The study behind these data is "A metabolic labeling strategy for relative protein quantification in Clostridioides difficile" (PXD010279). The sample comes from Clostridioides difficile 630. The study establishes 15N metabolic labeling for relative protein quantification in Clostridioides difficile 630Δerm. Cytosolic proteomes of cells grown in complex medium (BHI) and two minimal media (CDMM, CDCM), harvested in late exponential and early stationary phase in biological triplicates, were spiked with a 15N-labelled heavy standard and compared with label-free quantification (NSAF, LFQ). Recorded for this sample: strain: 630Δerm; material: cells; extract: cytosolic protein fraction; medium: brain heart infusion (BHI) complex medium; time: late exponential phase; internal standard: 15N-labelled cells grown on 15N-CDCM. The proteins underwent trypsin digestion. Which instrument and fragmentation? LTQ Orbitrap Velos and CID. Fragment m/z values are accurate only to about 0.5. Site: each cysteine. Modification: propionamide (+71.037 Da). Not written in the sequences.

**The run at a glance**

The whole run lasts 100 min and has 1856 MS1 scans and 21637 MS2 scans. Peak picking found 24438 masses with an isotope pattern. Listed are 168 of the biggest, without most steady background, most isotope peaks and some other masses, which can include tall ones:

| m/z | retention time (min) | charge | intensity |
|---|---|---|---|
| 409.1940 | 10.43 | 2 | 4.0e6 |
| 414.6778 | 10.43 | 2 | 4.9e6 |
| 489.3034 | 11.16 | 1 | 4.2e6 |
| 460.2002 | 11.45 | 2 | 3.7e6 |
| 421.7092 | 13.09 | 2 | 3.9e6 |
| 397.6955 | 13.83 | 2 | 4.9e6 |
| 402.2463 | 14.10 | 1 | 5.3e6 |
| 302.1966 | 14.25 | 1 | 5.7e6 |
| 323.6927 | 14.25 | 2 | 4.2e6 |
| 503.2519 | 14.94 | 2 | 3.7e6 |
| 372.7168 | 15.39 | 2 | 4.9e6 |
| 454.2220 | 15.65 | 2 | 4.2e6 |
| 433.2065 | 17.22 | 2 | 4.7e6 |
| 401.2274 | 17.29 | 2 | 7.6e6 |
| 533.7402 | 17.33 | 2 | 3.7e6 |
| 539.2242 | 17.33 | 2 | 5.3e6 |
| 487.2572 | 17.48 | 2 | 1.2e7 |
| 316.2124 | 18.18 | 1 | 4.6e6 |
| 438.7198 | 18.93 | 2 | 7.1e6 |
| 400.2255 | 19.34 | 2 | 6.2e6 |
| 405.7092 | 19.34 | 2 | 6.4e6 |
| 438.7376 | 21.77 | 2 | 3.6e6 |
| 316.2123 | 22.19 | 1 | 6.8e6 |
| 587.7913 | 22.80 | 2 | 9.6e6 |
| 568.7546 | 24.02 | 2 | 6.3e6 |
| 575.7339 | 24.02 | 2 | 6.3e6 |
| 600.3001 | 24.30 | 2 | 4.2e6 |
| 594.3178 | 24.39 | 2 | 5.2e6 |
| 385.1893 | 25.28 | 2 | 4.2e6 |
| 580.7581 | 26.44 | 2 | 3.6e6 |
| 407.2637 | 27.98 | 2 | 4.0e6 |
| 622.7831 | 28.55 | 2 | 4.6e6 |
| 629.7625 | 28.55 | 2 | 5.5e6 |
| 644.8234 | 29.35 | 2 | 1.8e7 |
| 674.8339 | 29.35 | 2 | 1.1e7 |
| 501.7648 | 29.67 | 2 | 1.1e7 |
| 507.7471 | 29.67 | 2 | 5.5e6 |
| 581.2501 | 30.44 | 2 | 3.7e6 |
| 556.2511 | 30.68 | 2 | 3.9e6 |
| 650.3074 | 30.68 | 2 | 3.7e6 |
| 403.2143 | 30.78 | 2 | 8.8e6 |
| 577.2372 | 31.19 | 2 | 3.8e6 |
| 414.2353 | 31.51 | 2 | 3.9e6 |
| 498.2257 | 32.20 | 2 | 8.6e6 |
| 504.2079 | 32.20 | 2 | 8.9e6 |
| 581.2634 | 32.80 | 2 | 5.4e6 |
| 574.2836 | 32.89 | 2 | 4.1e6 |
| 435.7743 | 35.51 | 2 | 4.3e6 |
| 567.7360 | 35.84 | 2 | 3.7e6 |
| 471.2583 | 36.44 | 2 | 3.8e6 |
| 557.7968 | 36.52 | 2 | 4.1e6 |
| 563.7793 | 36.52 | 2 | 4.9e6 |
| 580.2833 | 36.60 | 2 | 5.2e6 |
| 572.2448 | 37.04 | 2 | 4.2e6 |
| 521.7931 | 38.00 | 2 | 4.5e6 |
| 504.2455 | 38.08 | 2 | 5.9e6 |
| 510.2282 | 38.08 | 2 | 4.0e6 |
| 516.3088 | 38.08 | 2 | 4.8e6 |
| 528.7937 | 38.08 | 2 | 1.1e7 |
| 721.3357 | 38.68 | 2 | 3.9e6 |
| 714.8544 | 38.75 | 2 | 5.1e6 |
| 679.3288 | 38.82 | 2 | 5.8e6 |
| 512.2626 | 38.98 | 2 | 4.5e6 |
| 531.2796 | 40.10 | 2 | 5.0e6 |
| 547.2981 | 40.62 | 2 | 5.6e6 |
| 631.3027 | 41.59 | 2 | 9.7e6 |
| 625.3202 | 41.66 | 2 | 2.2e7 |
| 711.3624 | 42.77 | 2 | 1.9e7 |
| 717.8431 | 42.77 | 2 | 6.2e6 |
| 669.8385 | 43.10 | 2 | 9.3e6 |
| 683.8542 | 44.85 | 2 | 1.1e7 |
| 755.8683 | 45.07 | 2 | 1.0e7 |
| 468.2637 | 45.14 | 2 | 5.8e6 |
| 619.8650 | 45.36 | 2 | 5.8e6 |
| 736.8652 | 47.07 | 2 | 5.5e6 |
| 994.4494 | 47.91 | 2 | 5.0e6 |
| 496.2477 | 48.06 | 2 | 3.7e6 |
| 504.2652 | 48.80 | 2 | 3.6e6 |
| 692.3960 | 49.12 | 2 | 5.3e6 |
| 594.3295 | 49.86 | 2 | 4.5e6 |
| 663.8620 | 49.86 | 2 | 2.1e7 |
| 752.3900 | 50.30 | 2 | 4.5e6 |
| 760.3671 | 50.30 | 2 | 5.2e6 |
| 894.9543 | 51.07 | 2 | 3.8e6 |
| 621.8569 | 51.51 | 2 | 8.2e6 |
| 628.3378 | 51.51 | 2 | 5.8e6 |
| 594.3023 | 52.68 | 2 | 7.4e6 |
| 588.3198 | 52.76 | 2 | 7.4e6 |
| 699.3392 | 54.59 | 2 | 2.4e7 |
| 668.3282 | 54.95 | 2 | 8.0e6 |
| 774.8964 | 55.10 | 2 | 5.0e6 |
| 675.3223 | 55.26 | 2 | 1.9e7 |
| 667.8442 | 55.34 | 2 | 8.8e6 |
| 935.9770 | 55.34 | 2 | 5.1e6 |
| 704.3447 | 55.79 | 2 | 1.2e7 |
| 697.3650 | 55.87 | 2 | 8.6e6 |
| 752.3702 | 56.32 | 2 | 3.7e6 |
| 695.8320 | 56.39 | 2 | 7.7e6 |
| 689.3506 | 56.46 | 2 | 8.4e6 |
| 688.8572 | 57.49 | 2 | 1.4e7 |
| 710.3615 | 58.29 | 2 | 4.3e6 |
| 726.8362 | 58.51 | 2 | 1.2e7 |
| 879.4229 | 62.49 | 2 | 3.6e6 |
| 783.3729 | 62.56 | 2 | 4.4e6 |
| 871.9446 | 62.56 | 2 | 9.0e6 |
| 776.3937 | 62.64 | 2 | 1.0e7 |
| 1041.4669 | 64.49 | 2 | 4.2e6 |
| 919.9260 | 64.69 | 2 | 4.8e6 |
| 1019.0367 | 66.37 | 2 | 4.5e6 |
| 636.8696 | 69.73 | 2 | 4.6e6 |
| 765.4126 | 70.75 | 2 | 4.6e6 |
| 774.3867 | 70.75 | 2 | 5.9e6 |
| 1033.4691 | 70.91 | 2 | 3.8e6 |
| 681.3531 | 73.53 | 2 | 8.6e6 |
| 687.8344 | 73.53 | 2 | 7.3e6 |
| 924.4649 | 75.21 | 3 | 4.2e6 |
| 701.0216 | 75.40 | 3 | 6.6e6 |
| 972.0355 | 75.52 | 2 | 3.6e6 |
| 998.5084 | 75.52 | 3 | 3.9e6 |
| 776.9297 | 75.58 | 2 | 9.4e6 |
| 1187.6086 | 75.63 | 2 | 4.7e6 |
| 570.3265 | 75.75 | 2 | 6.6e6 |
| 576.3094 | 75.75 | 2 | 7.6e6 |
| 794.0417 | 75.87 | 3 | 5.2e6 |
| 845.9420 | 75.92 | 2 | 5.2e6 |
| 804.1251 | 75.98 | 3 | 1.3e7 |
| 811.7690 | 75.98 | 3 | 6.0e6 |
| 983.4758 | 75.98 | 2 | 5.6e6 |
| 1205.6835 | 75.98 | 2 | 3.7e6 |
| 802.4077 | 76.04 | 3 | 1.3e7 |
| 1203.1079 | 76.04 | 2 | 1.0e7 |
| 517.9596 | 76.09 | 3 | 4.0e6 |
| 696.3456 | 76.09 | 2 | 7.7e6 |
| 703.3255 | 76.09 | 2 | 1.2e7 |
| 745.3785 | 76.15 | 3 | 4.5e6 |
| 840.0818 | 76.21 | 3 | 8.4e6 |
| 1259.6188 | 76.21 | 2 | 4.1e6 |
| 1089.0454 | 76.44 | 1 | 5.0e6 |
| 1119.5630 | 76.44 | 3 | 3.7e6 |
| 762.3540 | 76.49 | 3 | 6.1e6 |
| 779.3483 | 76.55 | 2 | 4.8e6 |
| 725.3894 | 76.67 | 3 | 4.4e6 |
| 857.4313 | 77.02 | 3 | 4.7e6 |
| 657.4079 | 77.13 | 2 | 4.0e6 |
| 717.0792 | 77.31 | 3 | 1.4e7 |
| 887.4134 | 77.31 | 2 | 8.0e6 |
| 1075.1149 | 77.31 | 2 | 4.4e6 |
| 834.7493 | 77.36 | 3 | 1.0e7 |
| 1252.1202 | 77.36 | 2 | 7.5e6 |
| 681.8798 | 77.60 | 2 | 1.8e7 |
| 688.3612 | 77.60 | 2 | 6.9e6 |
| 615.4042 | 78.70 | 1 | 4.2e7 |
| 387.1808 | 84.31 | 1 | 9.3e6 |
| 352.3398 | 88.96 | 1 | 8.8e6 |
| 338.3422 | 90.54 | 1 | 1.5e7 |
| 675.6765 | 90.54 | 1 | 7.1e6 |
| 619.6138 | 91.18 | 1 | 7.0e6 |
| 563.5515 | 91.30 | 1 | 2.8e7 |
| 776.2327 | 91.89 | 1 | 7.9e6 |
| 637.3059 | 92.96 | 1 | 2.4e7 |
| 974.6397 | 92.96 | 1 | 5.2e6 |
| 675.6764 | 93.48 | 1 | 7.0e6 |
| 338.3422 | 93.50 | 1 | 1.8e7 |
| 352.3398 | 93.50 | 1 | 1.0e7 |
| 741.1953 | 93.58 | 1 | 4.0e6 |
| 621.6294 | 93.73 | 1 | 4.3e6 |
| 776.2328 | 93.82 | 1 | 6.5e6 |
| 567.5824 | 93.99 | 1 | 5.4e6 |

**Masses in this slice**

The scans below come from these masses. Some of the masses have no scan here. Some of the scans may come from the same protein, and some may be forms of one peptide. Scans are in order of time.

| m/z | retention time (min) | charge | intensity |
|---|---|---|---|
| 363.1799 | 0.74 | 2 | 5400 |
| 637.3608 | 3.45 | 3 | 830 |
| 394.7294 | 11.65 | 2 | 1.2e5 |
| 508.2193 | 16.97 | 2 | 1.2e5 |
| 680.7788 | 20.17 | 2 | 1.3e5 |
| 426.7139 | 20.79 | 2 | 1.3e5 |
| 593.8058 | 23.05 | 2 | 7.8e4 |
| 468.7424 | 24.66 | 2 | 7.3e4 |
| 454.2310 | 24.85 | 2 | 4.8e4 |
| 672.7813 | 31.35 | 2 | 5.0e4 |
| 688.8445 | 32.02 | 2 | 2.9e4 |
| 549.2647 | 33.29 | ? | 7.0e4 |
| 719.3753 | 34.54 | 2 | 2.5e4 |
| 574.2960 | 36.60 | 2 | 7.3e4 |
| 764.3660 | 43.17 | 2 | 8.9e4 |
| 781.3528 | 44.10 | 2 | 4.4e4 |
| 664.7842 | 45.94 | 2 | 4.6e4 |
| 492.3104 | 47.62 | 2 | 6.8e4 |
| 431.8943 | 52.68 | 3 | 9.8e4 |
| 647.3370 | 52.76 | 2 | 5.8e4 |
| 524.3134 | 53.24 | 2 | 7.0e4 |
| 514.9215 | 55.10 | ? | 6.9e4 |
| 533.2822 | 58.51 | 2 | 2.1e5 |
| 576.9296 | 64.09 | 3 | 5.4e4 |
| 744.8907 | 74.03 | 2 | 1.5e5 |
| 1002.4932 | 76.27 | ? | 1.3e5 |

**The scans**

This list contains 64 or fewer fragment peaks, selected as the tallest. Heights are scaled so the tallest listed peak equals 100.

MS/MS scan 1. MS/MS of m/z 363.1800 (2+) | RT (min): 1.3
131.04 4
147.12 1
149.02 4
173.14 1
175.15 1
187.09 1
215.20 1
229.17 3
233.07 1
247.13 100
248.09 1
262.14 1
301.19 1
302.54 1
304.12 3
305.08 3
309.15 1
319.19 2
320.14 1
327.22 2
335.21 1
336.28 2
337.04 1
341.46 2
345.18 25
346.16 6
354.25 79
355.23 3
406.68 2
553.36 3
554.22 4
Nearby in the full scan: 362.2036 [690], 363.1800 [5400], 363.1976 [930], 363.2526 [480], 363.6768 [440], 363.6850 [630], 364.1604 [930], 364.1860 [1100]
Best candidate: none found

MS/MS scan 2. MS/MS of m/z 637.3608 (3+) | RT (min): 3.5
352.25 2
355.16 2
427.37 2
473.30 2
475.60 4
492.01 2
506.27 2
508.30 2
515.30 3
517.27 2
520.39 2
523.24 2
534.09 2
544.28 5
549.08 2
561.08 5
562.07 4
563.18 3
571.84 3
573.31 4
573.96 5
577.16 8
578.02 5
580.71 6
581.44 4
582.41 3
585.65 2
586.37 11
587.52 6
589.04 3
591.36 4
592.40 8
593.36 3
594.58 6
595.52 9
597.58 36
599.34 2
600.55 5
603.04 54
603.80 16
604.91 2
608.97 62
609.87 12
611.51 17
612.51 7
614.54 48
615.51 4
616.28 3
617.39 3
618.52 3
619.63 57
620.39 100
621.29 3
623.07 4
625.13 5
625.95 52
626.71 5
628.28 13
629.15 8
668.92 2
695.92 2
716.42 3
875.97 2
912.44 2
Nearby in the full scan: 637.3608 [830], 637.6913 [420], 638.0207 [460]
Best candidate: unassigned

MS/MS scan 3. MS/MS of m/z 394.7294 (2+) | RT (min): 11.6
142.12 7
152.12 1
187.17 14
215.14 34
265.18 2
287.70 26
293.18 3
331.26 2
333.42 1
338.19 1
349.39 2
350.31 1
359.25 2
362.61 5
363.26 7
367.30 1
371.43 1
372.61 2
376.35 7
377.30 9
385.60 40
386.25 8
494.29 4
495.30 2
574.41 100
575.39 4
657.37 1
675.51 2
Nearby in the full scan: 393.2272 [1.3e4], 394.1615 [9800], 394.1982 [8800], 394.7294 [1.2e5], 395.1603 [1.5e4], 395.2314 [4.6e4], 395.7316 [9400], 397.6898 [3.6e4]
Best candidate: ITPTTQK, 60%; alternatively something else, 40%
Protein: Anaerobic dehydrogenase (CD630_21790, Q185W8), if the peptide is right
Assigned peaks:
142.12 7 ?
152.12 1 ?
187.17 14 a2
215.14 34 b2
265.18 2 ?
287.70 26 y5^2
293.18 3 ?
331.26 2 ?
333.42 1 ?
338.19 1 ?
349.39 2 ?
350.31 1 ?
359.25 2 ?
362.61 5 ?
363.26 7 ?
367.30 1 ?
371.43 1 ?
372.61 2 ?
376.35 7 y3
377.30 9 ?
385.60 40 precursor-H2O^2
386.25 8 ?
494.29 4 ?
495.30 2 ?
574.41 100 y5
575.39 4 y5+i
657.37 1 ?
675.51 2 ?

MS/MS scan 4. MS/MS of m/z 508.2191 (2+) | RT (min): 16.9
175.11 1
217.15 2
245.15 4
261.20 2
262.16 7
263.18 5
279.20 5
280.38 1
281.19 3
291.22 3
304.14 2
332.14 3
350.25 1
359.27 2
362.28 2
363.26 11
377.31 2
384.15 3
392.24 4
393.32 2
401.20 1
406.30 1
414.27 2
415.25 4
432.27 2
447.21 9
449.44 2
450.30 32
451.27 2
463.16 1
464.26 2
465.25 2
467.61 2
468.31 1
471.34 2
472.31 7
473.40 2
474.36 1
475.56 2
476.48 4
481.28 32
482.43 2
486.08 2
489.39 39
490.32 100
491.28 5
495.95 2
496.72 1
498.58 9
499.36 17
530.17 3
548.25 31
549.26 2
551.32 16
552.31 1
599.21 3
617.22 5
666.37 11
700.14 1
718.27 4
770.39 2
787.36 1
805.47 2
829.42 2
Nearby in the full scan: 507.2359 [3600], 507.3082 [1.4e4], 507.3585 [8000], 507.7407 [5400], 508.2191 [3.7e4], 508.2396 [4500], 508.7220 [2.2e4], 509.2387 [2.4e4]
Best candidate: EGYDTSTSR, 99%
Protein: Anaerobic dehydrogenase (CD630_21790, Q185W8)
Assigned peaks:
175.11 1 ?
217.15 2 ?
245.15 4 y2-NH3
261.20 2 ?
262.16 7 y2
263.18 5 ?
279.20 5 ?
280.38 1 ?
281.19 3 ?
291.22 3 ?
304.14 2 ?
332.14 3 b3-H2O
350.25 1 ?
359.27 2 ?
362.28 2 ?
363.26 11 y3
377.31 2 ?
384.15 3 ?
392.24 4 ?
393.32 2 ?
401.20 1 ?
406.30 1 ?
414.27 2 ?
415.25 4 y7^2
432.27 2 ?
447.21 9 b4-H2O
449.44 2 ?
450.30 32 y4
451.27 2 y4+i
463.16 1 ?
464.26 2 ?
465.25 2 b4
467.61 2 ?
468.31 1 ?
471.34 2 ?
472.31 7 ?
473.40 2 ?
474.36 1 ?
475.56 2 ?
476.48 4 ?
481.28 32 ?
482.43 2 ?
486.08 2 ?
489.39 39 ?
490.32 100 ?
491.28 5 ?
495.95 2 ?
496.72 1 ?
498.58 9 ?
499.36 17 precursor-H2O^2
530.17 3 ?
548.25 31 b5-H2O
549.26 2 b5-H2O+i
551.32 16 y5
552.31 1 y5+i
599.21 3 ?
617.22 5 ?
666.37 11 y6
700.14 1 ?
718.27 4 ?
770.39 2 ?
787.36 1 ?
805.47 2 ?
829.42 2 ?

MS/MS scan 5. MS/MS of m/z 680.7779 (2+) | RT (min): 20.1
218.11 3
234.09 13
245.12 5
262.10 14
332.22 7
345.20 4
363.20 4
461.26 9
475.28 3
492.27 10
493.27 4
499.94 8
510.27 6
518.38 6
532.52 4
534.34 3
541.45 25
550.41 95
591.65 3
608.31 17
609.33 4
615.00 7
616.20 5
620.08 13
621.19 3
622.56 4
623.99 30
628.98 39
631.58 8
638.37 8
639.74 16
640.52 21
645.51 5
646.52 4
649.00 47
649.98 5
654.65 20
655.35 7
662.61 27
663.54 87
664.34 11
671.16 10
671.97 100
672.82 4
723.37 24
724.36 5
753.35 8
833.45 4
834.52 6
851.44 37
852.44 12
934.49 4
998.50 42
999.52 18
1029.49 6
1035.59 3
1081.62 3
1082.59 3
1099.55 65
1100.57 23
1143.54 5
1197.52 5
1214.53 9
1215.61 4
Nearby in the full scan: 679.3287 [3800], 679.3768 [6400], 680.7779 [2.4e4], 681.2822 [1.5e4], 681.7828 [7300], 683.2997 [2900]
Best candidate: NFTM[Oxidation]QDM[Oxidation]ENAK, 99%
Protein: Anaerobic dehydrogenase (CD630_21790, Q185W8)
Assigned peaks:
218.11 3 y2
234.09 13 a2
245.12 5 b2-NH3
262.10 14 b2
332.22 7 y3
345.20 4 b3-H2O
363.20 4 b3
461.26 9 y4
475.28 3 ?
492.27 10 b4-H2O
493.27 4 ?
499.94 8 y8^2
510.27 6 b4
518.38 6 ?
532.52 4 ?
534.34 3 ?
541.45 25 y9-H2O^2
550.41 95 y9^2
591.65 3 ?
608.31 17 y5
609.33 4 y5+i
615.00 7 ?
616.20 5 ?
620.08 13 ?
621.19 3 ?
622.56 4 ?
623.99 30 y10^2
628.98 39 ?
631.58 8 ?
638.37 8 b5
639.74 16 ?
640.52 21 ?
645.51 5 ?
646.52 4 ?
649.00 47 ?
649.98 5 ?
654.65 20 ?
655.35 7 ?
662.61 27 ?
663.54 87 ?
664.34 11 ?
671.16 10 ?
671.97 100 precursor-H2O^2
672.82 4 ?
723.37 24 y6
724.36 5 y6+i
753.35 8 b6
833.45 4 y7-H2O
834.52 6 ?
851.44 37 y7
852.44 12 y7+i
934.49 4 ?
998.50 42 y8
999.52 18 y8+i
1029.49 6 b8
1035.59 3 ?
1081.62 3 y9-H2O
1082.59 3 ?
1099.55 65 y9
1100.57 23 y9+i
1143.54 5 b9
1197.52 5 b10-NH3
1214.53 9 b10
1215.61 4 b10+i

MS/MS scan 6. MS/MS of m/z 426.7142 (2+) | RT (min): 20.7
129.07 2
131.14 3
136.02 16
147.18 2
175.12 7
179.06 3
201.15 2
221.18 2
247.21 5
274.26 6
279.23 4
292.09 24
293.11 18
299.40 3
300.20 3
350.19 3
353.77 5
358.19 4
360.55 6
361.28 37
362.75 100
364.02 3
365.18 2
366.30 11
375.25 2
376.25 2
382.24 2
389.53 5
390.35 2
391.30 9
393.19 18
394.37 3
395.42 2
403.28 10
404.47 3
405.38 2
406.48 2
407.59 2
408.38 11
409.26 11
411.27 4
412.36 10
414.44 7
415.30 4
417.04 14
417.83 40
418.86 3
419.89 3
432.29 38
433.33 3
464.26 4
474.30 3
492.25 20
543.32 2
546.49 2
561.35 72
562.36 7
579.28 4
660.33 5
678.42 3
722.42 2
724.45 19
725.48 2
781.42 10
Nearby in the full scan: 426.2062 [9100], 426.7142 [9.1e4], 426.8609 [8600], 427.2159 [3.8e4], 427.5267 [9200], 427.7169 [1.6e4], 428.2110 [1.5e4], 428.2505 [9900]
Best candidate: AGYEASVR, 99%
Protein: Anaerobic dehydrogenase (CD630_21790, Q185W8)
Assigned peaks:
129.07 2 b2
131.14 3 ?
136.02 16 imm Y
147.18 2 ?
175.12 7 y1
179.06 3 ?
201.15 2 ?
221.18 2 ?
247.21 5 ?
274.26 6 y2
279.23 4 ?
292.09 24 b3
293.11 18 ?
299.40 3 ?
300.20 3 ?
350.19 3 ?
353.77 5 ?
358.19 4 ?
360.55 6 ?
361.28 37 y3
362.75 100 y6^2
364.02 3 ?
365.18 2 ?
366.30 11 ?
375.25 2 ?
376.25 2 ?
382.24 2 ?
389.53 5 ?
390.35 2 ?
391.30 9 y7^2
393.19 18 a4
394.37 3 ?
395.42 2 ?
403.28 10 b4-H2O
404.47 3 b4-H2O+i
405.38 2 ?
406.48 2 ?
407.59 2 ?
408.38 11 ?
409.26 11 ?
411.27 4 ?
412.36 10 ?
414.44 7 ?
415.30 4 ?
417.04 14 ?
417.83 40 precursor-H2O^2
418.86 3 ?
419.89 3 ?
432.29 38 y4
433.33 3 y4+i
464.26 4 a5
474.30 3 b5-H2O
492.25 20 b5
543.32 2 y5-H2O
546.49 2 ?
561.35 72 y5
562.36 7 y5+i
579.28 4 b6
660.33 5 b7-H2O
678.42 3 b7
722.42 2 ?
724.45 19 y6
725.48 2 y6+i
781.42 10 y7

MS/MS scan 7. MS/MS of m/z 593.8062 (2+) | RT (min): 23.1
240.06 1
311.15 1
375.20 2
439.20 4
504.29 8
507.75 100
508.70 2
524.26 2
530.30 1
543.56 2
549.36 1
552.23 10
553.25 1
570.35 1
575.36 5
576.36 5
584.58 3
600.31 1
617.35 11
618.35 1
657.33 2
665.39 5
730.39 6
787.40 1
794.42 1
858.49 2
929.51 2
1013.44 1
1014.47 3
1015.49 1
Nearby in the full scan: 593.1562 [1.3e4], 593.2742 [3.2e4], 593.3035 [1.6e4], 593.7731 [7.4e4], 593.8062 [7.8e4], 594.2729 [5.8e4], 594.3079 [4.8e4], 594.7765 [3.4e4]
Best candidate: EQAQIIENNK, 99%
Protein: Sigma-54 interacting protein (CD630_32330, Q17ZX8)
Assigned peaks:
240.06 1 b2-H2O
311.15 1 b3-H2O
375.20 2 y3
439.20 4 b4-H2O
504.29 8 y4
507.75 100 ?
508.70 2 ?
524.26 2 ?
530.30 1 ?
543.56 2 ?
549.36 1 ?
552.23 10 b5-H2O
553.25 1 ?
570.35 1 b5
575.36 5 ?
576.36 5 ?
584.58 3 ?
600.31 1 ?
617.35 11 y5
618.35 1 y5+i
657.33 2 ?
665.39 5 b6-H2O
730.39 6 y6
787.40 1 ?
794.42 1 b7-H2O
858.49 2 ?
929.51 2 y8
1013.44 1 ?
1014.47 3 ?
1015.49 1 ?

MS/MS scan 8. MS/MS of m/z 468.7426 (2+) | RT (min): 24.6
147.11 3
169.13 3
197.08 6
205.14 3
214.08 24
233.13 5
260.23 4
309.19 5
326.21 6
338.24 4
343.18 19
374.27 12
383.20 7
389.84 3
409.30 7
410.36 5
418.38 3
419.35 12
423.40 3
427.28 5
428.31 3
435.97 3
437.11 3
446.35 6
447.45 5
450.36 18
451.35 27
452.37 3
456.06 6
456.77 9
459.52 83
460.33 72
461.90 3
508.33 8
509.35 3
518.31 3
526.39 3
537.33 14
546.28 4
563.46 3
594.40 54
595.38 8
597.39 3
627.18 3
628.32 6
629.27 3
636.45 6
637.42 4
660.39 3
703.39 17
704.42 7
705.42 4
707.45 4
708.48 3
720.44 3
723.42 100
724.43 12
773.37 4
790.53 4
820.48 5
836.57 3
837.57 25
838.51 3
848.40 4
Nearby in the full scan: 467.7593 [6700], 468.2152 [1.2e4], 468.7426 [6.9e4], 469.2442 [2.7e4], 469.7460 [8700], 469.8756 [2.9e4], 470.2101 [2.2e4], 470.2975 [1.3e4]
Best candidate: VNEGYNIK, 99%
Protein: Alpha-amylase (CD630_08860, Q18A77)
Assigned peaks:
147.11 3 y1
169.13 3 ?
197.08 6 b2-NH3
205.14 3 ?
214.08 24 b2
233.13 5 ?
260.23 4 y2
309.19 5 ?
326.21 6 b3-NH3
338.24 4 ?
343.18 19 b3
374.27 12 y3
383.20 7 b4-NH3
389.84 3 ?
409.30 7 ?
410.36 5 ?
418.38 3 ?
419.35 12 y7^2
423.40 3 ?
427.28 5 ?
428.31 3 ?
435.97 3 ?
437.11 3 ?
446.35 6 ?
447.45 5 ?
450.36 18 ?
451.35 27 ?
452.37 3 ?
456.06 6 ?
456.77 9 ?
459.52 83 precursor-H2O^2
460.33 72 ?
461.90 3 ?
508.33 8 ?
509.35 3 ?
518.31 3 ?
526.39 3 ?
537.33 14 y4
546.28 4 b5-NH3
563.46 3 ?
594.40 54 y5
595.38 8 y5+i
597.39 3 ?
627.18 3 ?
628.32 6 ?
629.27 3 ?
636.45 6 ?
637.42 4 ?
660.39 3 ?
703.39 17 ?
704.42 7 ?
705.42 4 ?
707.45 4 ?
708.48 3 ?
720.44 3 ?
723.42 100 y6
724.43 12 y6+i
773.37 4 b7-NH3
790.53 4 b7
820.48 5 ?
836.57 3 ?
837.57 25 y7
838.51 3 y7+i
848.40 4 ?

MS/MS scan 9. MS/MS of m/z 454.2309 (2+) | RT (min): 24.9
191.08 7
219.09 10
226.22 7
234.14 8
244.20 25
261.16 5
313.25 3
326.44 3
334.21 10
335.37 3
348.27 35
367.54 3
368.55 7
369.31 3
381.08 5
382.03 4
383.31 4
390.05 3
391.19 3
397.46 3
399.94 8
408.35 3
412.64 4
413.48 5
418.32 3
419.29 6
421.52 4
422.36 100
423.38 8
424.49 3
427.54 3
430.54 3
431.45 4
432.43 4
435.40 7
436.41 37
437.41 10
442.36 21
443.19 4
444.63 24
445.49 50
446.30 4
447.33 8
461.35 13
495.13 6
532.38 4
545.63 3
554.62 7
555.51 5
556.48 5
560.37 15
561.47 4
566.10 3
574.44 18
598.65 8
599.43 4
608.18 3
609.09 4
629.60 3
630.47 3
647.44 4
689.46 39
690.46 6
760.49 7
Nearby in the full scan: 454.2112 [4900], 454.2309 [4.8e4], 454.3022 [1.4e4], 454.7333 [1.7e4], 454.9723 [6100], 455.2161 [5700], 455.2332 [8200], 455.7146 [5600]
Best candidate: M[Oxidation]ADLISNK, 99%
Protein: Sigma-54 interacting protein (CD630_32330, Q17ZX8)
Assigned peaks:
191.08 7 a2
219.09 10 b2
226.22 7 ?
234.14 8 ?
244.20 25 y2-NH3
261.16 5 y2
313.25 3 ?
326.44 3 ?
334.21 10 b3
335.37 3 ?
348.27 35 y3
367.54 3 ?
368.55 7 ?
369.31 3 ?
381.08 5 ?
382.03 4 ?
383.31 4 ?
390.05 3 ?
391.19 3 ?
397.46 3 ?
399.94 8 ?
408.35 3 ?
412.64 4 ?
413.48 5 ?
418.32 3 ?
419.29 6 ?
421.52 4 ?
422.36 100 ?
423.38 8 ?
424.49 3 ?
427.54 3 ?
430.54 3 ?
431.45 4 ?
432.43 4 ?
435.40 7 ?
436.41 37 ?
437.41 10 ?
442.36 21 ?
443.19 4 ?
444.63 24 ?
445.49 50 precursor-H2O^2
446.30 4 ?
447.33 8 b4
461.35 13 y4
495.13 6 ?
532.38 4 ?
545.63 3 ?
554.62 7 ?
555.51 5 ?
556.48 5 y5-H2O
560.37 15 b5
561.47 4 b5+i
566.10 3 ?
574.44 18 y5
598.65 8 ?
599.43 4 ?
608.18 3 ?
609.09 4 ?
629.60 3 ?
630.47 3 ?
647.44 4 b6
689.46 39 y6
690.46 6 y6+i
760.49 7 y7

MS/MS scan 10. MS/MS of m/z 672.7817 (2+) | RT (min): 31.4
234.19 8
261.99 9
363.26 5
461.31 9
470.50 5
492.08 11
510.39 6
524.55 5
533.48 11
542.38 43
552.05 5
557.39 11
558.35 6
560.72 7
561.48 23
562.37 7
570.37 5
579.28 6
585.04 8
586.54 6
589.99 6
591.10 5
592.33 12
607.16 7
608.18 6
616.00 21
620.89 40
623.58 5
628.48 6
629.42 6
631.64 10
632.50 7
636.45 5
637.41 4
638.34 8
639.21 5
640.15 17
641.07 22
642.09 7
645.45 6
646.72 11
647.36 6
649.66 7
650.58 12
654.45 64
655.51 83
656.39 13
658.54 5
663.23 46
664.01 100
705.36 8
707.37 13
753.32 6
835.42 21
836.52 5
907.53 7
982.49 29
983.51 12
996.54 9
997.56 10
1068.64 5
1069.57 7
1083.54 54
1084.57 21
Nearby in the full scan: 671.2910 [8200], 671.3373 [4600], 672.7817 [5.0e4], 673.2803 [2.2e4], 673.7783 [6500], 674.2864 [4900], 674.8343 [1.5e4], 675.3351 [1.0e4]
Against scan 5, this peptide measures about 15.99 Da lighter. Recurring here: that scan's b3, b4, b5, b6 and y4. Shifted by that mass: scan 5's y5 to 592.33, y6 to 707.37, y7 to 835.42, y8 to 982.49, y9 to 1083.54.
Best candidate: NFTM[Oxidation]QDMENAK, 99%
Protein: Anaerobic dehydrogenase (CD630_21790, Q185W8)
Assigned peaks:
234.19 8 a2
261.99 9 ?
363.26 5 b3
461.31 9 y4
470.50 5 ?
492.08 11 y8^2 or b4-H2O
510.39 6 b4
524.55 5 ?
533.48 11 y9-H2O^2
542.38 43 y9^2
552.05 5 ?
557.39 11 ?
558.35 6 ?
560.72 7 ?
561.48 23 ?
562.37 7 ?
570.37 5 ?
579.28 6 ?
585.04 8 ?
586.54 6 ?
589.99 6 ?
591.10 5 ?
592.33 12 y5
607.16 7 ?
608.18 6 ?
616.00 21 y10^2
620.89 40 ?
623.58 5 ?
628.48 6 ?
629.42 6 ?
631.64 10 ?
632.50 7 ?
636.45 5 ?
637.41 4 ?
638.34 8 b5
639.21 5 ?
640.15 17 ?
641.07 22 ?
642.09 7 ?
645.45 6 ?
646.72 11 ?
647.36 6 ?
649.66 7 ?
650.58 12 ?
654.45 64 ?
655.51 83 ?
656.39 13 ?
658.54 5 ?
663.23 46 ?
664.01 100 precursor-H2O^2
705.36 8 ?
707.37 13 y6
753.32 6 b6
835.42 21 y7
836.52 5 y7+i
907.53 7 ?
982.49 29 y8
983.51 12 y8+i
996.54 9 ?
997.56 10 ?
1068.64 5 ?
1069.57 7 ?
1083.54 54 y9
1084.57 21 y9+i

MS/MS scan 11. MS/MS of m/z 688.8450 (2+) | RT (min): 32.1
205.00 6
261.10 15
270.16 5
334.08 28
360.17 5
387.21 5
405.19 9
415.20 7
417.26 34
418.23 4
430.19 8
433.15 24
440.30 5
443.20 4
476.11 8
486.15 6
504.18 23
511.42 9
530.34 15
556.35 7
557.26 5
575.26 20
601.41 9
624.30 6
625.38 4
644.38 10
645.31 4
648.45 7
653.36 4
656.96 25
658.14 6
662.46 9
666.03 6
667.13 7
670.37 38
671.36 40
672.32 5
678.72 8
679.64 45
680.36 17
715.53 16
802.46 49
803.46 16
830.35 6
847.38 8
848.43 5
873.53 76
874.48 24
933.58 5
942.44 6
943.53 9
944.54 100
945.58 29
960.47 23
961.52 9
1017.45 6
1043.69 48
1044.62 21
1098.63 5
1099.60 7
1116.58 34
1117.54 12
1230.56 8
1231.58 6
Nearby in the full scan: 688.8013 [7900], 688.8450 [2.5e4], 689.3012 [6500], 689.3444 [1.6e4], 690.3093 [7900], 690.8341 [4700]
Best candidate: M[Oxidation]GEVAASNALGVNK, 99%
Protein: Dihydrolipoyl dehydrogenase (acoL, Q18CC1)
Assigned peaks:
205.00 6 b2
261.10 15 y2
270.16 5 ?
334.08 28 b3
360.17 5 y3
387.21 5 ?
405.19 9 a4
415.20 7 b4-H2O
417.26 34 y4
418.23 4 y4+i
430.19 8 ?
433.15 24 b4
440.30 5 ?
443.20 4 ?
476.11 8 ?
486.15 6 b5-H2O
504.18 23 b5
511.42 9 ?
530.34 15 y5
556.35 7 ?
557.26 5 ?
575.26 20 b6
601.41 9 y6
624.30 6 ?
625.38 4 ?
644.38 10 b7-H2O
645.31 4 ?
648.45 7 ?
653.36 4 ?
656.96 25 ?
658.14 6 ?
662.46 9 ?
666.03 6 ?
667.13 7 ?
670.37 38 ?
671.36 40 ?
672.32 5 ?
678.72 8 ?
679.64 45 precursor-H2O^2
680.36 17 ?
715.53 16 y7
802.46 49 y8
803.46 16 y8+i
830.35 6 b9-NH3
847.38 8 b9
848.43 5 b9+i
873.53 76 y9
874.48 24 y9+i
933.58 5 ?
942.44 6 b10-H2O
943.53 9 b10-NH3
944.54 100 y10
945.58 29 y10+i
960.47 23 b10
961.52 9 b10+i
1017.45 6 b11
1043.69 48 y11
1044.62 21 y11+i
1098.63 5 b12-H2O
1099.60 7 b12-NH3
1116.58 34 b12
1117.54 12 b12+i
1230.56 8 b13
1231.58 6 b13+i

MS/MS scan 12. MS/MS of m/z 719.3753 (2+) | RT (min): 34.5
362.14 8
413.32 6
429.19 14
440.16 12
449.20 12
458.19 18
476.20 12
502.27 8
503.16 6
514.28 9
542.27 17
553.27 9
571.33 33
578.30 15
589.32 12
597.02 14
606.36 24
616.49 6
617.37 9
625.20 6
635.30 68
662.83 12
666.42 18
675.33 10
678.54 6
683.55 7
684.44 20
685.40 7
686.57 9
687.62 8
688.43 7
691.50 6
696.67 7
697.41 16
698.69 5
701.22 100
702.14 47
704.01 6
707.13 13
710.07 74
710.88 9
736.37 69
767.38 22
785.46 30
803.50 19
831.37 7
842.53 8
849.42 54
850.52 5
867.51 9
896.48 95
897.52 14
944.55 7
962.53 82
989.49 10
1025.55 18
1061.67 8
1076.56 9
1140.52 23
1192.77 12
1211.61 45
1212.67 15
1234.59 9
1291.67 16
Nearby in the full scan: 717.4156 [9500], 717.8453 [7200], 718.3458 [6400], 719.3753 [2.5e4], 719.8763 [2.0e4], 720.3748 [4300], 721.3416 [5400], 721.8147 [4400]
Best candidate: STSTVLITGESGTGK, 99%
Protein: Sigma-54 interacting protein (CD630_32330, Q17ZX8)
Assigned peaks:
362.14 8 y4
413.32 6 ?
429.19 14 ?
440.16 12 ?
449.20 12 y5
458.19 18 b5-H2O
476.20 12 b5
502.27 8 ?
503.16 6 ?
514.28 9 ?
542.27 17 ?
553.27 9 ?
571.33 33 b6-H2O
578.30 15 y6
589.32 12 b6
597.02 14 ?
606.36 24 ?
616.49 6 y13-H2O^2
617.37 9 ?
625.20 6 ?
635.30 68 y7
662.83 12 ?
666.42 18 ?
675.33 10 ?
678.54 6 ?
683.55 7 ?
684.44 20 b7-H2O
685.40 7 ?
686.57 9 ?
687.62 8 ?
688.43 7 ?
691.50 6 ?
696.67 7 ?
697.41 16 ?
698.69 5 ?
701.22 100 ?
702.14 47 ?
704.01 6 ?
707.13 13 ?
710.07 74 precursor-H2O^2
710.88 9 ?
736.37 69 y8
767.38 22 ?
785.46 30 b8-H2O
803.50 19 b8
831.37 7 y9-H2O
842.53 8 b9-H2O
849.42 54 y9
850.52 5 y9+i
867.51 9 ?
896.48 95 ?
897.52 14 ?
944.55 7 y10-H2O
962.53 82 y10
989.49 10 b10
1025.55 18 ?
1061.67 8 y11
1076.56 9 b11
1140.52 23 ?
1192.77 12 ?
1211.61 45 ?
1212.67 15 ?
1234.59 9 b13
1291.67 16 b14

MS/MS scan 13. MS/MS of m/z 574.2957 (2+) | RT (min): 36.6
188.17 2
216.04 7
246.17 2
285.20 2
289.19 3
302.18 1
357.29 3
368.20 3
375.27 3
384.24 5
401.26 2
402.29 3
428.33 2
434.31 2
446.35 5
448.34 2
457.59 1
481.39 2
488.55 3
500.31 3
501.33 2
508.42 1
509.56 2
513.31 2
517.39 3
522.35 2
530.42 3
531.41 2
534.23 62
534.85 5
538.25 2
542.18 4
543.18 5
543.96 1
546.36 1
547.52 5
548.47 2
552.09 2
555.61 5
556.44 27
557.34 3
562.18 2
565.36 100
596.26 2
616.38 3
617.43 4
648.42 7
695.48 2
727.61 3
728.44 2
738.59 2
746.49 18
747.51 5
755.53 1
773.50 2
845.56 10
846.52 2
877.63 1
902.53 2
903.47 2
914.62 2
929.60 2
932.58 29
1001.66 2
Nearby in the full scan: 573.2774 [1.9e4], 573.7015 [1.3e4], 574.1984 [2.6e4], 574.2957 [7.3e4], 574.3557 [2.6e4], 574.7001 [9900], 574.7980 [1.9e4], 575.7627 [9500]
Best candidate: NTSVEELEVK, 99%
Protein: Sigma-54 interacting protein (CD630_32330, Q17ZX8)
Assigned peaks:
188.17 2 ?
216.04 7 b2
246.17 2 y2
285.20 2 ?
289.19 3 ?
302.18 1 ?
357.29 3 y3-H2O
368.20 3 ?
375.27 3 y3
384.24 5 b4-H2O
401.26 2 ?
402.29 3 b4
428.33 2 ?
434.31 2 ?
446.35 5 ?
448.34 2 ?
457.59 1 ?
481.39 2 ?
488.55 3 ?
500.31 3 ?
501.33 2 ?
508.42 1 ?
509.56 2 ?
513.31 2 b5-H2O
517.39 3 y9^2
522.35 2 ?
530.42 3 ?
531.41 2 ?
534.23 62 ?
534.85 5 ?
538.25 2 ?
542.18 4 ?
543.18 5 ?
543.96 1 ?
546.36 1 ?
547.52 5 ?
548.47 2 ?
552.09 2 ?
555.61 5 ?
556.44 27 ?
557.34 3 ?
562.18 2 ?
565.36 100 precursor-H2O^2
596.26 2 ?
616.38 3 ?
617.43 4 y5
648.42 7 ?
695.48 2 ?
727.61 3 ?
728.44 2 ?
738.59 2 ?
746.49 18 y6
747.51 5 y6+i
755.53 1 ?
773.50 2 b7
845.56 10 y7
846.52 2 y7+i
877.63 1 ?
902.53 2 b8
903.47 2 b8+i
914.62 2 y8-H2O
929.60 2 ?
932.58 29 y8
1001.66 2 ?

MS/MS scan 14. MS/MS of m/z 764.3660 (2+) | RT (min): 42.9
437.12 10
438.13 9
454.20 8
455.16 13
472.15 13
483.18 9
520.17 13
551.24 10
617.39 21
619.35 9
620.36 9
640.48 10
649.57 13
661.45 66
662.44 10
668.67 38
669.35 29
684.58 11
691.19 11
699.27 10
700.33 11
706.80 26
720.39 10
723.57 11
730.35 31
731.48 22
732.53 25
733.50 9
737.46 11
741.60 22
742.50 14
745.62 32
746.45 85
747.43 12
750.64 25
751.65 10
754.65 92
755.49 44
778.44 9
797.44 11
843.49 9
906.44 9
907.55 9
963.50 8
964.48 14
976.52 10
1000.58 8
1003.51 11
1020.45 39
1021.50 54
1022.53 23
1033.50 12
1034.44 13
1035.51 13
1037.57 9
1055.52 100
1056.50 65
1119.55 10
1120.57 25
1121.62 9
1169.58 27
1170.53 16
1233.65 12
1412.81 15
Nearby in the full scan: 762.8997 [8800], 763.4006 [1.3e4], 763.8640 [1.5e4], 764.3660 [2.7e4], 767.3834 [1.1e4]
Best candidate: not identified

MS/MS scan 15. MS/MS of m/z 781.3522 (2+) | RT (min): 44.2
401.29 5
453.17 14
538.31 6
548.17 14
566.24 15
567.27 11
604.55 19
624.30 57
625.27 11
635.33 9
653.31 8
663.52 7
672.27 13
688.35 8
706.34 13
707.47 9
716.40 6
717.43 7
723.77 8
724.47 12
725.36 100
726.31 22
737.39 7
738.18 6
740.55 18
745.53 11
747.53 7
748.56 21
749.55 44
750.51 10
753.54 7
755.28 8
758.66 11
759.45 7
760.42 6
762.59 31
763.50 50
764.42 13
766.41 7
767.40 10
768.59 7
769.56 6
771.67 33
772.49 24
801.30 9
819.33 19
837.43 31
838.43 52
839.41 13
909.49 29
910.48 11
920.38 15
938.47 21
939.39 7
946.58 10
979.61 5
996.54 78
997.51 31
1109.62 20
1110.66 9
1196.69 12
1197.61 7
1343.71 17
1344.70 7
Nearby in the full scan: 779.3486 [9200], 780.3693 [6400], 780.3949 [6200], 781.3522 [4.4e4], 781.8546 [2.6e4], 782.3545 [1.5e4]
Best candidate: AM[Oxidation]M[Oxidation]SLSAITGNYDR, 99%
Protein: Anaerobic dehydrogenase (CD630_21790, Q185W8)
Assigned peaks:
401.29 5 ?
453.17 14 b4 or y3
538.31 6 a5
548.17 14 b5-H2O
566.24 15 b5
567.27 11 y4
604.55 19 ?
624.30 57 y5
625.27 11 ?
635.33 9 b6-H2O
653.31 8 b6
663.52 7 y12-H2O^2
672.27 13 y12^2
688.35 8 ?
706.34 13 b7-H2O
707.47 9 ?
716.40 6 ?
717.43 7 ?
723.77 8 ?
724.47 12 b7
725.36 100 y6
726.31 22 y6+i
737.39 7 ?
738.18 6 ?
740.55 18 ?
745.53 11 ?
747.53 7 ?
748.56 21 ?
749.55 44 ?
750.51 10 ?
753.54 7 ?
755.28 8 ?
758.66 11 ?
759.45 7 ?
760.42 6 ?
762.59 31 ?
763.50 50 ?
764.42 13 ?
766.41 7 ?
767.40 10 ?
768.59 7 ?
769.56 6 ?
771.67 33 ?
772.49 24 ?
801.30 9 ?
819.33 19 b8-H2O
837.43 31 b8
838.43 52 y7
839.41 13 y7+i
909.49 29 y8
910.48 11 y8+i
920.38 15 b9-H2O
938.47 21 b9
939.39 7 b9+i
946.58 10 ?
979.61 5 y9-NH3
996.54 78 y9
997.51 31 y9+i
1109.62 20 y10
1110.66 9 y10+i
1196.69 12 y11
1197.61 7 y11+i
1343.71 17 y12
1344.70 7 y12+i

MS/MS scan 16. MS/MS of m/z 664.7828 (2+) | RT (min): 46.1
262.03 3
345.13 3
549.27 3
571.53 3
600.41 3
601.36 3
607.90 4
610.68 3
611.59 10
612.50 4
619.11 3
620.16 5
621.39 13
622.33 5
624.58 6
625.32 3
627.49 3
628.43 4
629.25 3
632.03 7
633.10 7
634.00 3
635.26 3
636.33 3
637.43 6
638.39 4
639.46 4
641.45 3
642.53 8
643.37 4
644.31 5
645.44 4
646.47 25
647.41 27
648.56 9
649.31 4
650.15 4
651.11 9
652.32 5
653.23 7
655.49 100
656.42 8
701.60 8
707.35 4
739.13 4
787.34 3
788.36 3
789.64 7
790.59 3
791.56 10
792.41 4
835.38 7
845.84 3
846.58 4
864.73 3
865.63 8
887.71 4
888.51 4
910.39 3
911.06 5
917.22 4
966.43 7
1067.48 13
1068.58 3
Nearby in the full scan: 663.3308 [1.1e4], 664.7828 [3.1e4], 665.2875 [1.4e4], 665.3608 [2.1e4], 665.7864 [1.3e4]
Against scan 10, this peptide measures about 16.00 Da lighter. Shared peaks include that scan's y6 and y7. Shifted by that mass: that scan's y8 to 966.43, y9 to 1067.48.
Best candidate: NFTMQDMENAK, 95%
Protein: Anaerobic dehydrogenase (CD630_21790, Q185W8)
Assigned peaks:
262.03 3 b2
345.13 3 ?
549.27 3 ?
571.53 3 ?
600.41 3 ?
601.36 3 ?
607.90 4 ?
610.68 3 ?
611.59 10 ?
612.50 4 ?
619.11 3 ?
620.16 5 ?
621.39 13 ?
622.33 5 ?
624.58 6 ?
625.32 3 ?
627.49 3 ?
628.43 4 ?
629.25 3 ?
632.03 7 ?
633.10 7 ?
634.00 3 ?
635.26 3 ?
636.33 3 ?
637.43 6 ?
638.39 4 ?
639.46 4 ?
641.45 3 ?
642.53 8 ?
643.37 4 ?
644.31 5 ?
645.44 4 ?
646.47 25 ?
647.41 27 ?
648.56 9 ?
649.31 4 ?
650.15 4 ?
651.11 9 ?
652.32 5 ?
653.23 7 ?
655.49 100 precursor-H2O^2
656.42 8 ?
701.60 8 ?
707.35 4 y6
739.13 4 ?
787.34 3 ?
788.36 3 ?
789.64 7 ?
790.59 3 ?
791.56 10 ?
792.41 4 ?
835.38 7 y7
845.84 3 ?
846.58 4 ?
864.73 3 ?
865.63 8 ?
887.71 4 ?
888.51 4 ?
910.39 3 ?
911.06 5 ?
917.22 4 ?
966.43 7 y8
1067.48 13 y9
1068.58 3 y9+i

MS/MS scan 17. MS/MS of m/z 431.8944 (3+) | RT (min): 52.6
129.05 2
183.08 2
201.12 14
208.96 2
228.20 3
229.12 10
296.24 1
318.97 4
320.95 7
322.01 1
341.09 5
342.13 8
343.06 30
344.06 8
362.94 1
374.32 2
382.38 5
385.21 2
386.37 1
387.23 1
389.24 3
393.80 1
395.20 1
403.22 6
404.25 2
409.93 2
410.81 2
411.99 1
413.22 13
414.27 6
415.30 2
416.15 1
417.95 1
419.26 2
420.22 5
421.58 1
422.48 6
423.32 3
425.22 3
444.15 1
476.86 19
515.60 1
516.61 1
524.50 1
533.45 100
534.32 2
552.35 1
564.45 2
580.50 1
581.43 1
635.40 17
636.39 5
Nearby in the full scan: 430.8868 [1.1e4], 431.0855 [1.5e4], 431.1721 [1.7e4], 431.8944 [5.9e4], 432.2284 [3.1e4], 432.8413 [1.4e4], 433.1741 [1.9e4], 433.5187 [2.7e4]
Best candidate: DLIDREYIEK, 99%
Protein: Anaerobic dehydrogenase (CD630_21790, Q185W8)
Assigned peaks:
129.05 2 y1-H2O
183.08 2 ?
201.12 14 a2
208.96 2 ?
228.20 3 ?
229.12 10 b2
296.24 1 ?
318.97 4 ?
320.95 7 ?
322.01 1 ?
341.09 5 y5^2
342.13 8 b3
343.06 30 ?
344.06 8 ?
362.94 1 ?
374.32 2 ?
382.38 5 ?
385.21 2 ?
386.37 1 ?
387.23 1 ?
389.24 3 y3
393.80 1 ?
395.20 1 ?
403.22 6 ?
404.25 2 ?
409.93 2 ?
410.81 2 ?
411.99 1 ?
413.22 13 ?
414.27 6 ?
415.30 2 ?
416.15 1 ?
417.95 1 ?
419.26 2 ?
420.22 5 ?
421.58 1 ?
422.48 6 ?
423.32 3 ?
425.22 3 ?
444.15 1 ?
476.86 19 y7^2
515.60 1 ?
516.61 1 ?
524.50 1 ?
533.45 100 y8^2
534.32 2 ?
552.35 1 ?
564.45 2 ?
580.50 1 ?
581.43 1 ?
635.40 17 ?
636.39 5 ?

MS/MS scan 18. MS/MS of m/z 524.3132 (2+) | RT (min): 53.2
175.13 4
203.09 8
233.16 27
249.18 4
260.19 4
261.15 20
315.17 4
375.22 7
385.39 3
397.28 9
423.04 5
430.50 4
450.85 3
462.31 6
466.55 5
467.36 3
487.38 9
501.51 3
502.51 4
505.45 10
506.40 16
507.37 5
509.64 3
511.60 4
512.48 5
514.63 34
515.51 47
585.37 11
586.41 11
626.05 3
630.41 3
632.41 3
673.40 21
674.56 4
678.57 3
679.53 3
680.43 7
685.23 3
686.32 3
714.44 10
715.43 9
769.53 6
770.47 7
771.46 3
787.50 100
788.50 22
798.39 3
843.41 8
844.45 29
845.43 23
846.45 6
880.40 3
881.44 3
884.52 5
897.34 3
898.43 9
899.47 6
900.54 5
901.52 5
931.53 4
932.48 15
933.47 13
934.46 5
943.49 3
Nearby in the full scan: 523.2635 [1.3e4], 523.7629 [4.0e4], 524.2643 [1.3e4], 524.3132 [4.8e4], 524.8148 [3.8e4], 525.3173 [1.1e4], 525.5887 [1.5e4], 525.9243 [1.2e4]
Best candidate: FLNSVNLIK, 99%
Protein: Anaerobic dehydrogenase (CD630_21790, Q185W8)
Assigned peaks:
175.13 4 ?
203.09 8 ?
233.16 27 a2
249.18 4 ?
260.19 4 y2
261.15 20 b2
315.17 4 ?
375.22 7 b3
385.39 3 ?
397.28 9 ?
423.04 5 ?
430.50 4 ?
450.85 3 ?
462.31 6 b4
466.55 5 ?
467.36 3 ?
487.38 9 y4
501.51 3 ?
502.51 4 ?
505.45 10 ?
506.40 16 ?
507.37 5 ?
509.64 3 ?
511.60 4 ?
512.48 5 ?
514.63 34 ?
515.51 47 precursor-H2O^2
585.37 11 ?
586.41 11 y5
626.05 3 ?
630.41 3 ?
632.41 3 ?
673.40 21 y6
674.56 4 y6+i
678.57 3 ?
679.53 3 ?
680.43 7 ?
685.23 3 ?
686.32 3 ?
714.44 10 ?
715.43 9 ?
769.53 6 y7-H2O
770.47 7 ?
771.46 3 ?
787.50 100 y7
788.50 22 ?
798.39 3 ?
843.41 8 ?
844.45 29 ?
845.43 23 ?
846.45 6 ?
880.40 3 ?
881.44 3 ?
884.52 5 b8-NH3
897.34 3 ?
898.43 9 ?
899.47 6 ?
900.54 5 ?
901.52 5 ?
931.53 4 ?
932.48 15 ?
933.47 13 ?
934.46 5 ?
943.49 3 ?

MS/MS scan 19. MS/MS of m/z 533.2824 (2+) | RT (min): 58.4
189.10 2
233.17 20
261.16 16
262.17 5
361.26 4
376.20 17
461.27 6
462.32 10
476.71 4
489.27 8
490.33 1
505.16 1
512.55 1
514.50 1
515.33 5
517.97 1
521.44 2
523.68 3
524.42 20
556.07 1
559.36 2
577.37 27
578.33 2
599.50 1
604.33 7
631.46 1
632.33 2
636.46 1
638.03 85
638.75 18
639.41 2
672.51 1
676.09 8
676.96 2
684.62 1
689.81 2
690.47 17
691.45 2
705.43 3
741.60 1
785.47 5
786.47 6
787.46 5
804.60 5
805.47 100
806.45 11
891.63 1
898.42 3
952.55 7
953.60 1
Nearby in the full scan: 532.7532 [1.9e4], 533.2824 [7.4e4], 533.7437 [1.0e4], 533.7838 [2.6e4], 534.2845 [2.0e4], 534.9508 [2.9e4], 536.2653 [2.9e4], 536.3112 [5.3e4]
Best candidate: LFDLDTVSR, 99%
Protein: Anaerobic dehydrogenase (CD630_21790, Q185W8)
Assigned peaks:
189.10 2 ?
233.17 20 a2
261.16 16 b2
262.17 5 y2
361.26 4 y3
376.20 17 b3
461.27 6 a4
462.32 10 y4
476.71 4 y8^2
489.27 8 b4
490.33 1 b4+i
505.16 1 ?
512.55 1 ?
514.50 1 ?
515.33 5 ?
517.97 1 ?
521.44 2 ?
523.68 3 ?
524.42 20 precursor-H2O^2
556.07 1 ?
559.36 2 ?
577.37 27 y5
578.33 2 y5+i
599.50 1 ?
604.33 7 b5
631.46 1 ?
632.33 2 ?
636.46 1 ?
638.03 85 ?
638.75 18 ?
639.41 2 ?
672.51 1 ?
676.09 8 ?
676.96 2 ?
684.62 1 ?
689.81 2 ?
690.47 17 y6
691.45 2 y6+i
705.43 3 b6
741.60 1 ?
785.47 5 ?
786.47 6 b7-H2O
787.46 5 ?
804.60 5 b7
805.47 100 y7
806.45 11 y7+i
891.63 1 ?
898.42 3 ?
952.55 7 y8
953.60 1 y8+i

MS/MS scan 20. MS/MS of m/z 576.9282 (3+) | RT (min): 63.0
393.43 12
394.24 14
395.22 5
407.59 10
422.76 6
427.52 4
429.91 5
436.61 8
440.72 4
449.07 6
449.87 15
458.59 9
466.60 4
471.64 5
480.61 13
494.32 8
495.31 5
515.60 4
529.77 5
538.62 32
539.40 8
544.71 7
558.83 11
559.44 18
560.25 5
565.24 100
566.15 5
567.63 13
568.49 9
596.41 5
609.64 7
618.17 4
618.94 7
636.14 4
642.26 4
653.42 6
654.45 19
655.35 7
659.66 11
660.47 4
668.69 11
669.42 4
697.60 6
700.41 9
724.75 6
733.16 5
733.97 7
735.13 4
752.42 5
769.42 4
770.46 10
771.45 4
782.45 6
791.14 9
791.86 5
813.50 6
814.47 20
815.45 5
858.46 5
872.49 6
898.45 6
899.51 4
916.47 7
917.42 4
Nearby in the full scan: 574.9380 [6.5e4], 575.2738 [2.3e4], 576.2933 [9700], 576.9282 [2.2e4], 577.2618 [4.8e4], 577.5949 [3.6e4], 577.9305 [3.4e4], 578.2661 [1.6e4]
Best candidate: none found

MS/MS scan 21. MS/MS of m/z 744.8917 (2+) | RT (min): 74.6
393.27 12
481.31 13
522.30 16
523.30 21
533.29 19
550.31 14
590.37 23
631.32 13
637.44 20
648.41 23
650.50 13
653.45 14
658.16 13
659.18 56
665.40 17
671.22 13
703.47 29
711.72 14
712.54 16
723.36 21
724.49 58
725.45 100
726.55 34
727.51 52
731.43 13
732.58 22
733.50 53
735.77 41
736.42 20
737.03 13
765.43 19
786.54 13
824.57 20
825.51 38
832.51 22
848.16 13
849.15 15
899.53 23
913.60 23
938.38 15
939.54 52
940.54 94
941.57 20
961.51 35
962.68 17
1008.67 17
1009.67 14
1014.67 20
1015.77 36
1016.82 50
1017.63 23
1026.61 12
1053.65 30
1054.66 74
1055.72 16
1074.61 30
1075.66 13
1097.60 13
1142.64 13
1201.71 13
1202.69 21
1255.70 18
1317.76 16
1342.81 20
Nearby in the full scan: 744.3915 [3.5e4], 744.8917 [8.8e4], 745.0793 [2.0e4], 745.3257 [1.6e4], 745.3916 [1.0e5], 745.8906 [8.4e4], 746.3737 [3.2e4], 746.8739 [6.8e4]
Best candidate: TAEILEEIDQLSK, 99%
Protein: Dihydrolipoyl dehydrogenase (acoL, Q18CC1)
Assigned peaks:
393.27 12 ?
481.31 13 y8^2
522.30 16 ?
523.30 21 ?
533.29 19 ?
550.31 14 ?
590.37 23 y5
631.32 13 ?
637.44 20 ?
648.41 23 ?
650.50 13 ?
653.45 14 ?
658.16 13 ?
659.18 56 y11^2
665.40 17 ?
671.22 13 ?
703.47 29 y6
711.72 14 ?
712.54 16 ?
723.36 21 ?
724.49 58 ?
725.45 100 ?
726.55 34 ?
727.51 52 ?
731.43 13 ?
732.58 22 ?
733.50 53 ?
735.77 41 precursor-H2O^2
736.42 20 ?
737.03 13 ?
765.43 19 ?
786.54 13 b7
824.57 20 ?
825.51 38 ?
832.51 22 y7
848.16 13 ?
849.15 15 ?
899.53 23 b8
913.60 23 ?
938.38 15 ?
939.54 52 ?
940.54 94 ?
941.57 20 ?
961.51 35 y8
962.68 17 y8+i
1008.67 17 ?
1009.67 14 ?
1014.67 20 b9
1015.77 36 ?
1016.82 50 ?
1017.63 23 ?
1026.61 12 ?
1053.65 30 ?
1054.66 74 ?
1055.72 16 ?
1074.61 30 y9
1075.66 13 y9+i
1097.60 13 ?
1142.64 13 b10
1201.71 13 ?
1202.69 21 ?
1255.70 18 b11
1317.76 16 ?
1342.81 20 b12

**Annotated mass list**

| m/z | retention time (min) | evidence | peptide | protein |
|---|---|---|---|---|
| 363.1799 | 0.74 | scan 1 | unassigned | - |
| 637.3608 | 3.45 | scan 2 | unassigned | - |
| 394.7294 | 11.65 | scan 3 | ITPTTQK (uncertain) | Anaerobic dehydrogenase (Q185W8), if the peptide is right |
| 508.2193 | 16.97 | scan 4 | EGYDTSTSR | Anaerobic dehydrogenase (Q185W8) |
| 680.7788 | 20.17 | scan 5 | NFTM[Oxidation]QDM[Oxidation]ENAK | Anaerobic dehydrogenase (Q185W8) |
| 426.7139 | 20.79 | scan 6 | AGYEASVR | Anaerobic dehydrogenase (Q185W8) |
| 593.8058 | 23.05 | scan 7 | EQAQIIENNK | Sigma-54 interacting protein (Q17ZX8) |
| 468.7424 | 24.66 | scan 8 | VNEGYNIK | Alpha-amylase (Q18A77) |
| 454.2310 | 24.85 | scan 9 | M[Oxidation]ADLISNK | Sigma-54 interacting protein (Q17ZX8) |
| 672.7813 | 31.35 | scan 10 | NFTM[Oxidation]QDMENAK | Anaerobic dehydrogenase (Q185W8) |
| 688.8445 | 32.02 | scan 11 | M[Oxidation]GEVAASNALGVNK | acoL |
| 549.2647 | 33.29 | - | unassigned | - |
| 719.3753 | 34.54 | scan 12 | STSTVLITGESGTGK | Sigma-54 interacting protein (Q17ZX8) |
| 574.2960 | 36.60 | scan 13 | NTSVEELEVK | Sigma-54 interacting protein (Q17ZX8) |
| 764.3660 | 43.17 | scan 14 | unassigned | - |
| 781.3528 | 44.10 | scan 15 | AM[Oxidation]M[Oxidation]SLSAITGNYDR | Anaerobic dehydrogenase (Q185W8) |
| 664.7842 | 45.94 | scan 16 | NFTMQDMENAK | Anaerobic dehydrogenase (Q185W8) |
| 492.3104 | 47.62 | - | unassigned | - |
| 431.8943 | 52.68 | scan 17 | DLIDREYIEK | Anaerobic dehydrogenase (Q185W8) |
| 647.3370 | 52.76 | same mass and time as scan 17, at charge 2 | DLIDREYIEK | Anaerobic dehydrogenase (Q185W8) |
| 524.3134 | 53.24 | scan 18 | FLNSVNLIK | Anaerobic dehydrogenase (Q185W8) |
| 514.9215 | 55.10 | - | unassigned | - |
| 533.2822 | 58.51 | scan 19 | LFDLDTVSR | Anaerobic dehydrogenase (Q185W8) |
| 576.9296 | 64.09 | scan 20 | unassigned | - |
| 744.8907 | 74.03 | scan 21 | TAEILEEIDQLSK | acoL |
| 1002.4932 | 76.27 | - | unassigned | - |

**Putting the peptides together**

- Scans 4, 5, 6, 10, 15, 16, 17, 18 and 19: 7 peptides of Anaerobic dehydrogenase (CD630_21790, Q185W8). These scans cover residues 187-197, 211-219, 268-277, 291-299, 341-354, 526-533 and 569-577 of its 725 residues. Scan 3 may belong here too.
- Scans 7, 9, 12 and 13: 4 peptides of Sigma-54 interacting protein (CD630_32330, Q17ZX8). These scans cover residues 117-126, 136-143, 300-314 and 528-537 of its 591 residues.
- Scans 11 and 21: 2 peptides of Dihydrolipoyl dehydrogenase (acoL, Q18CC1). These scans cover residues 175-187 and 435-448 of its 576 residues.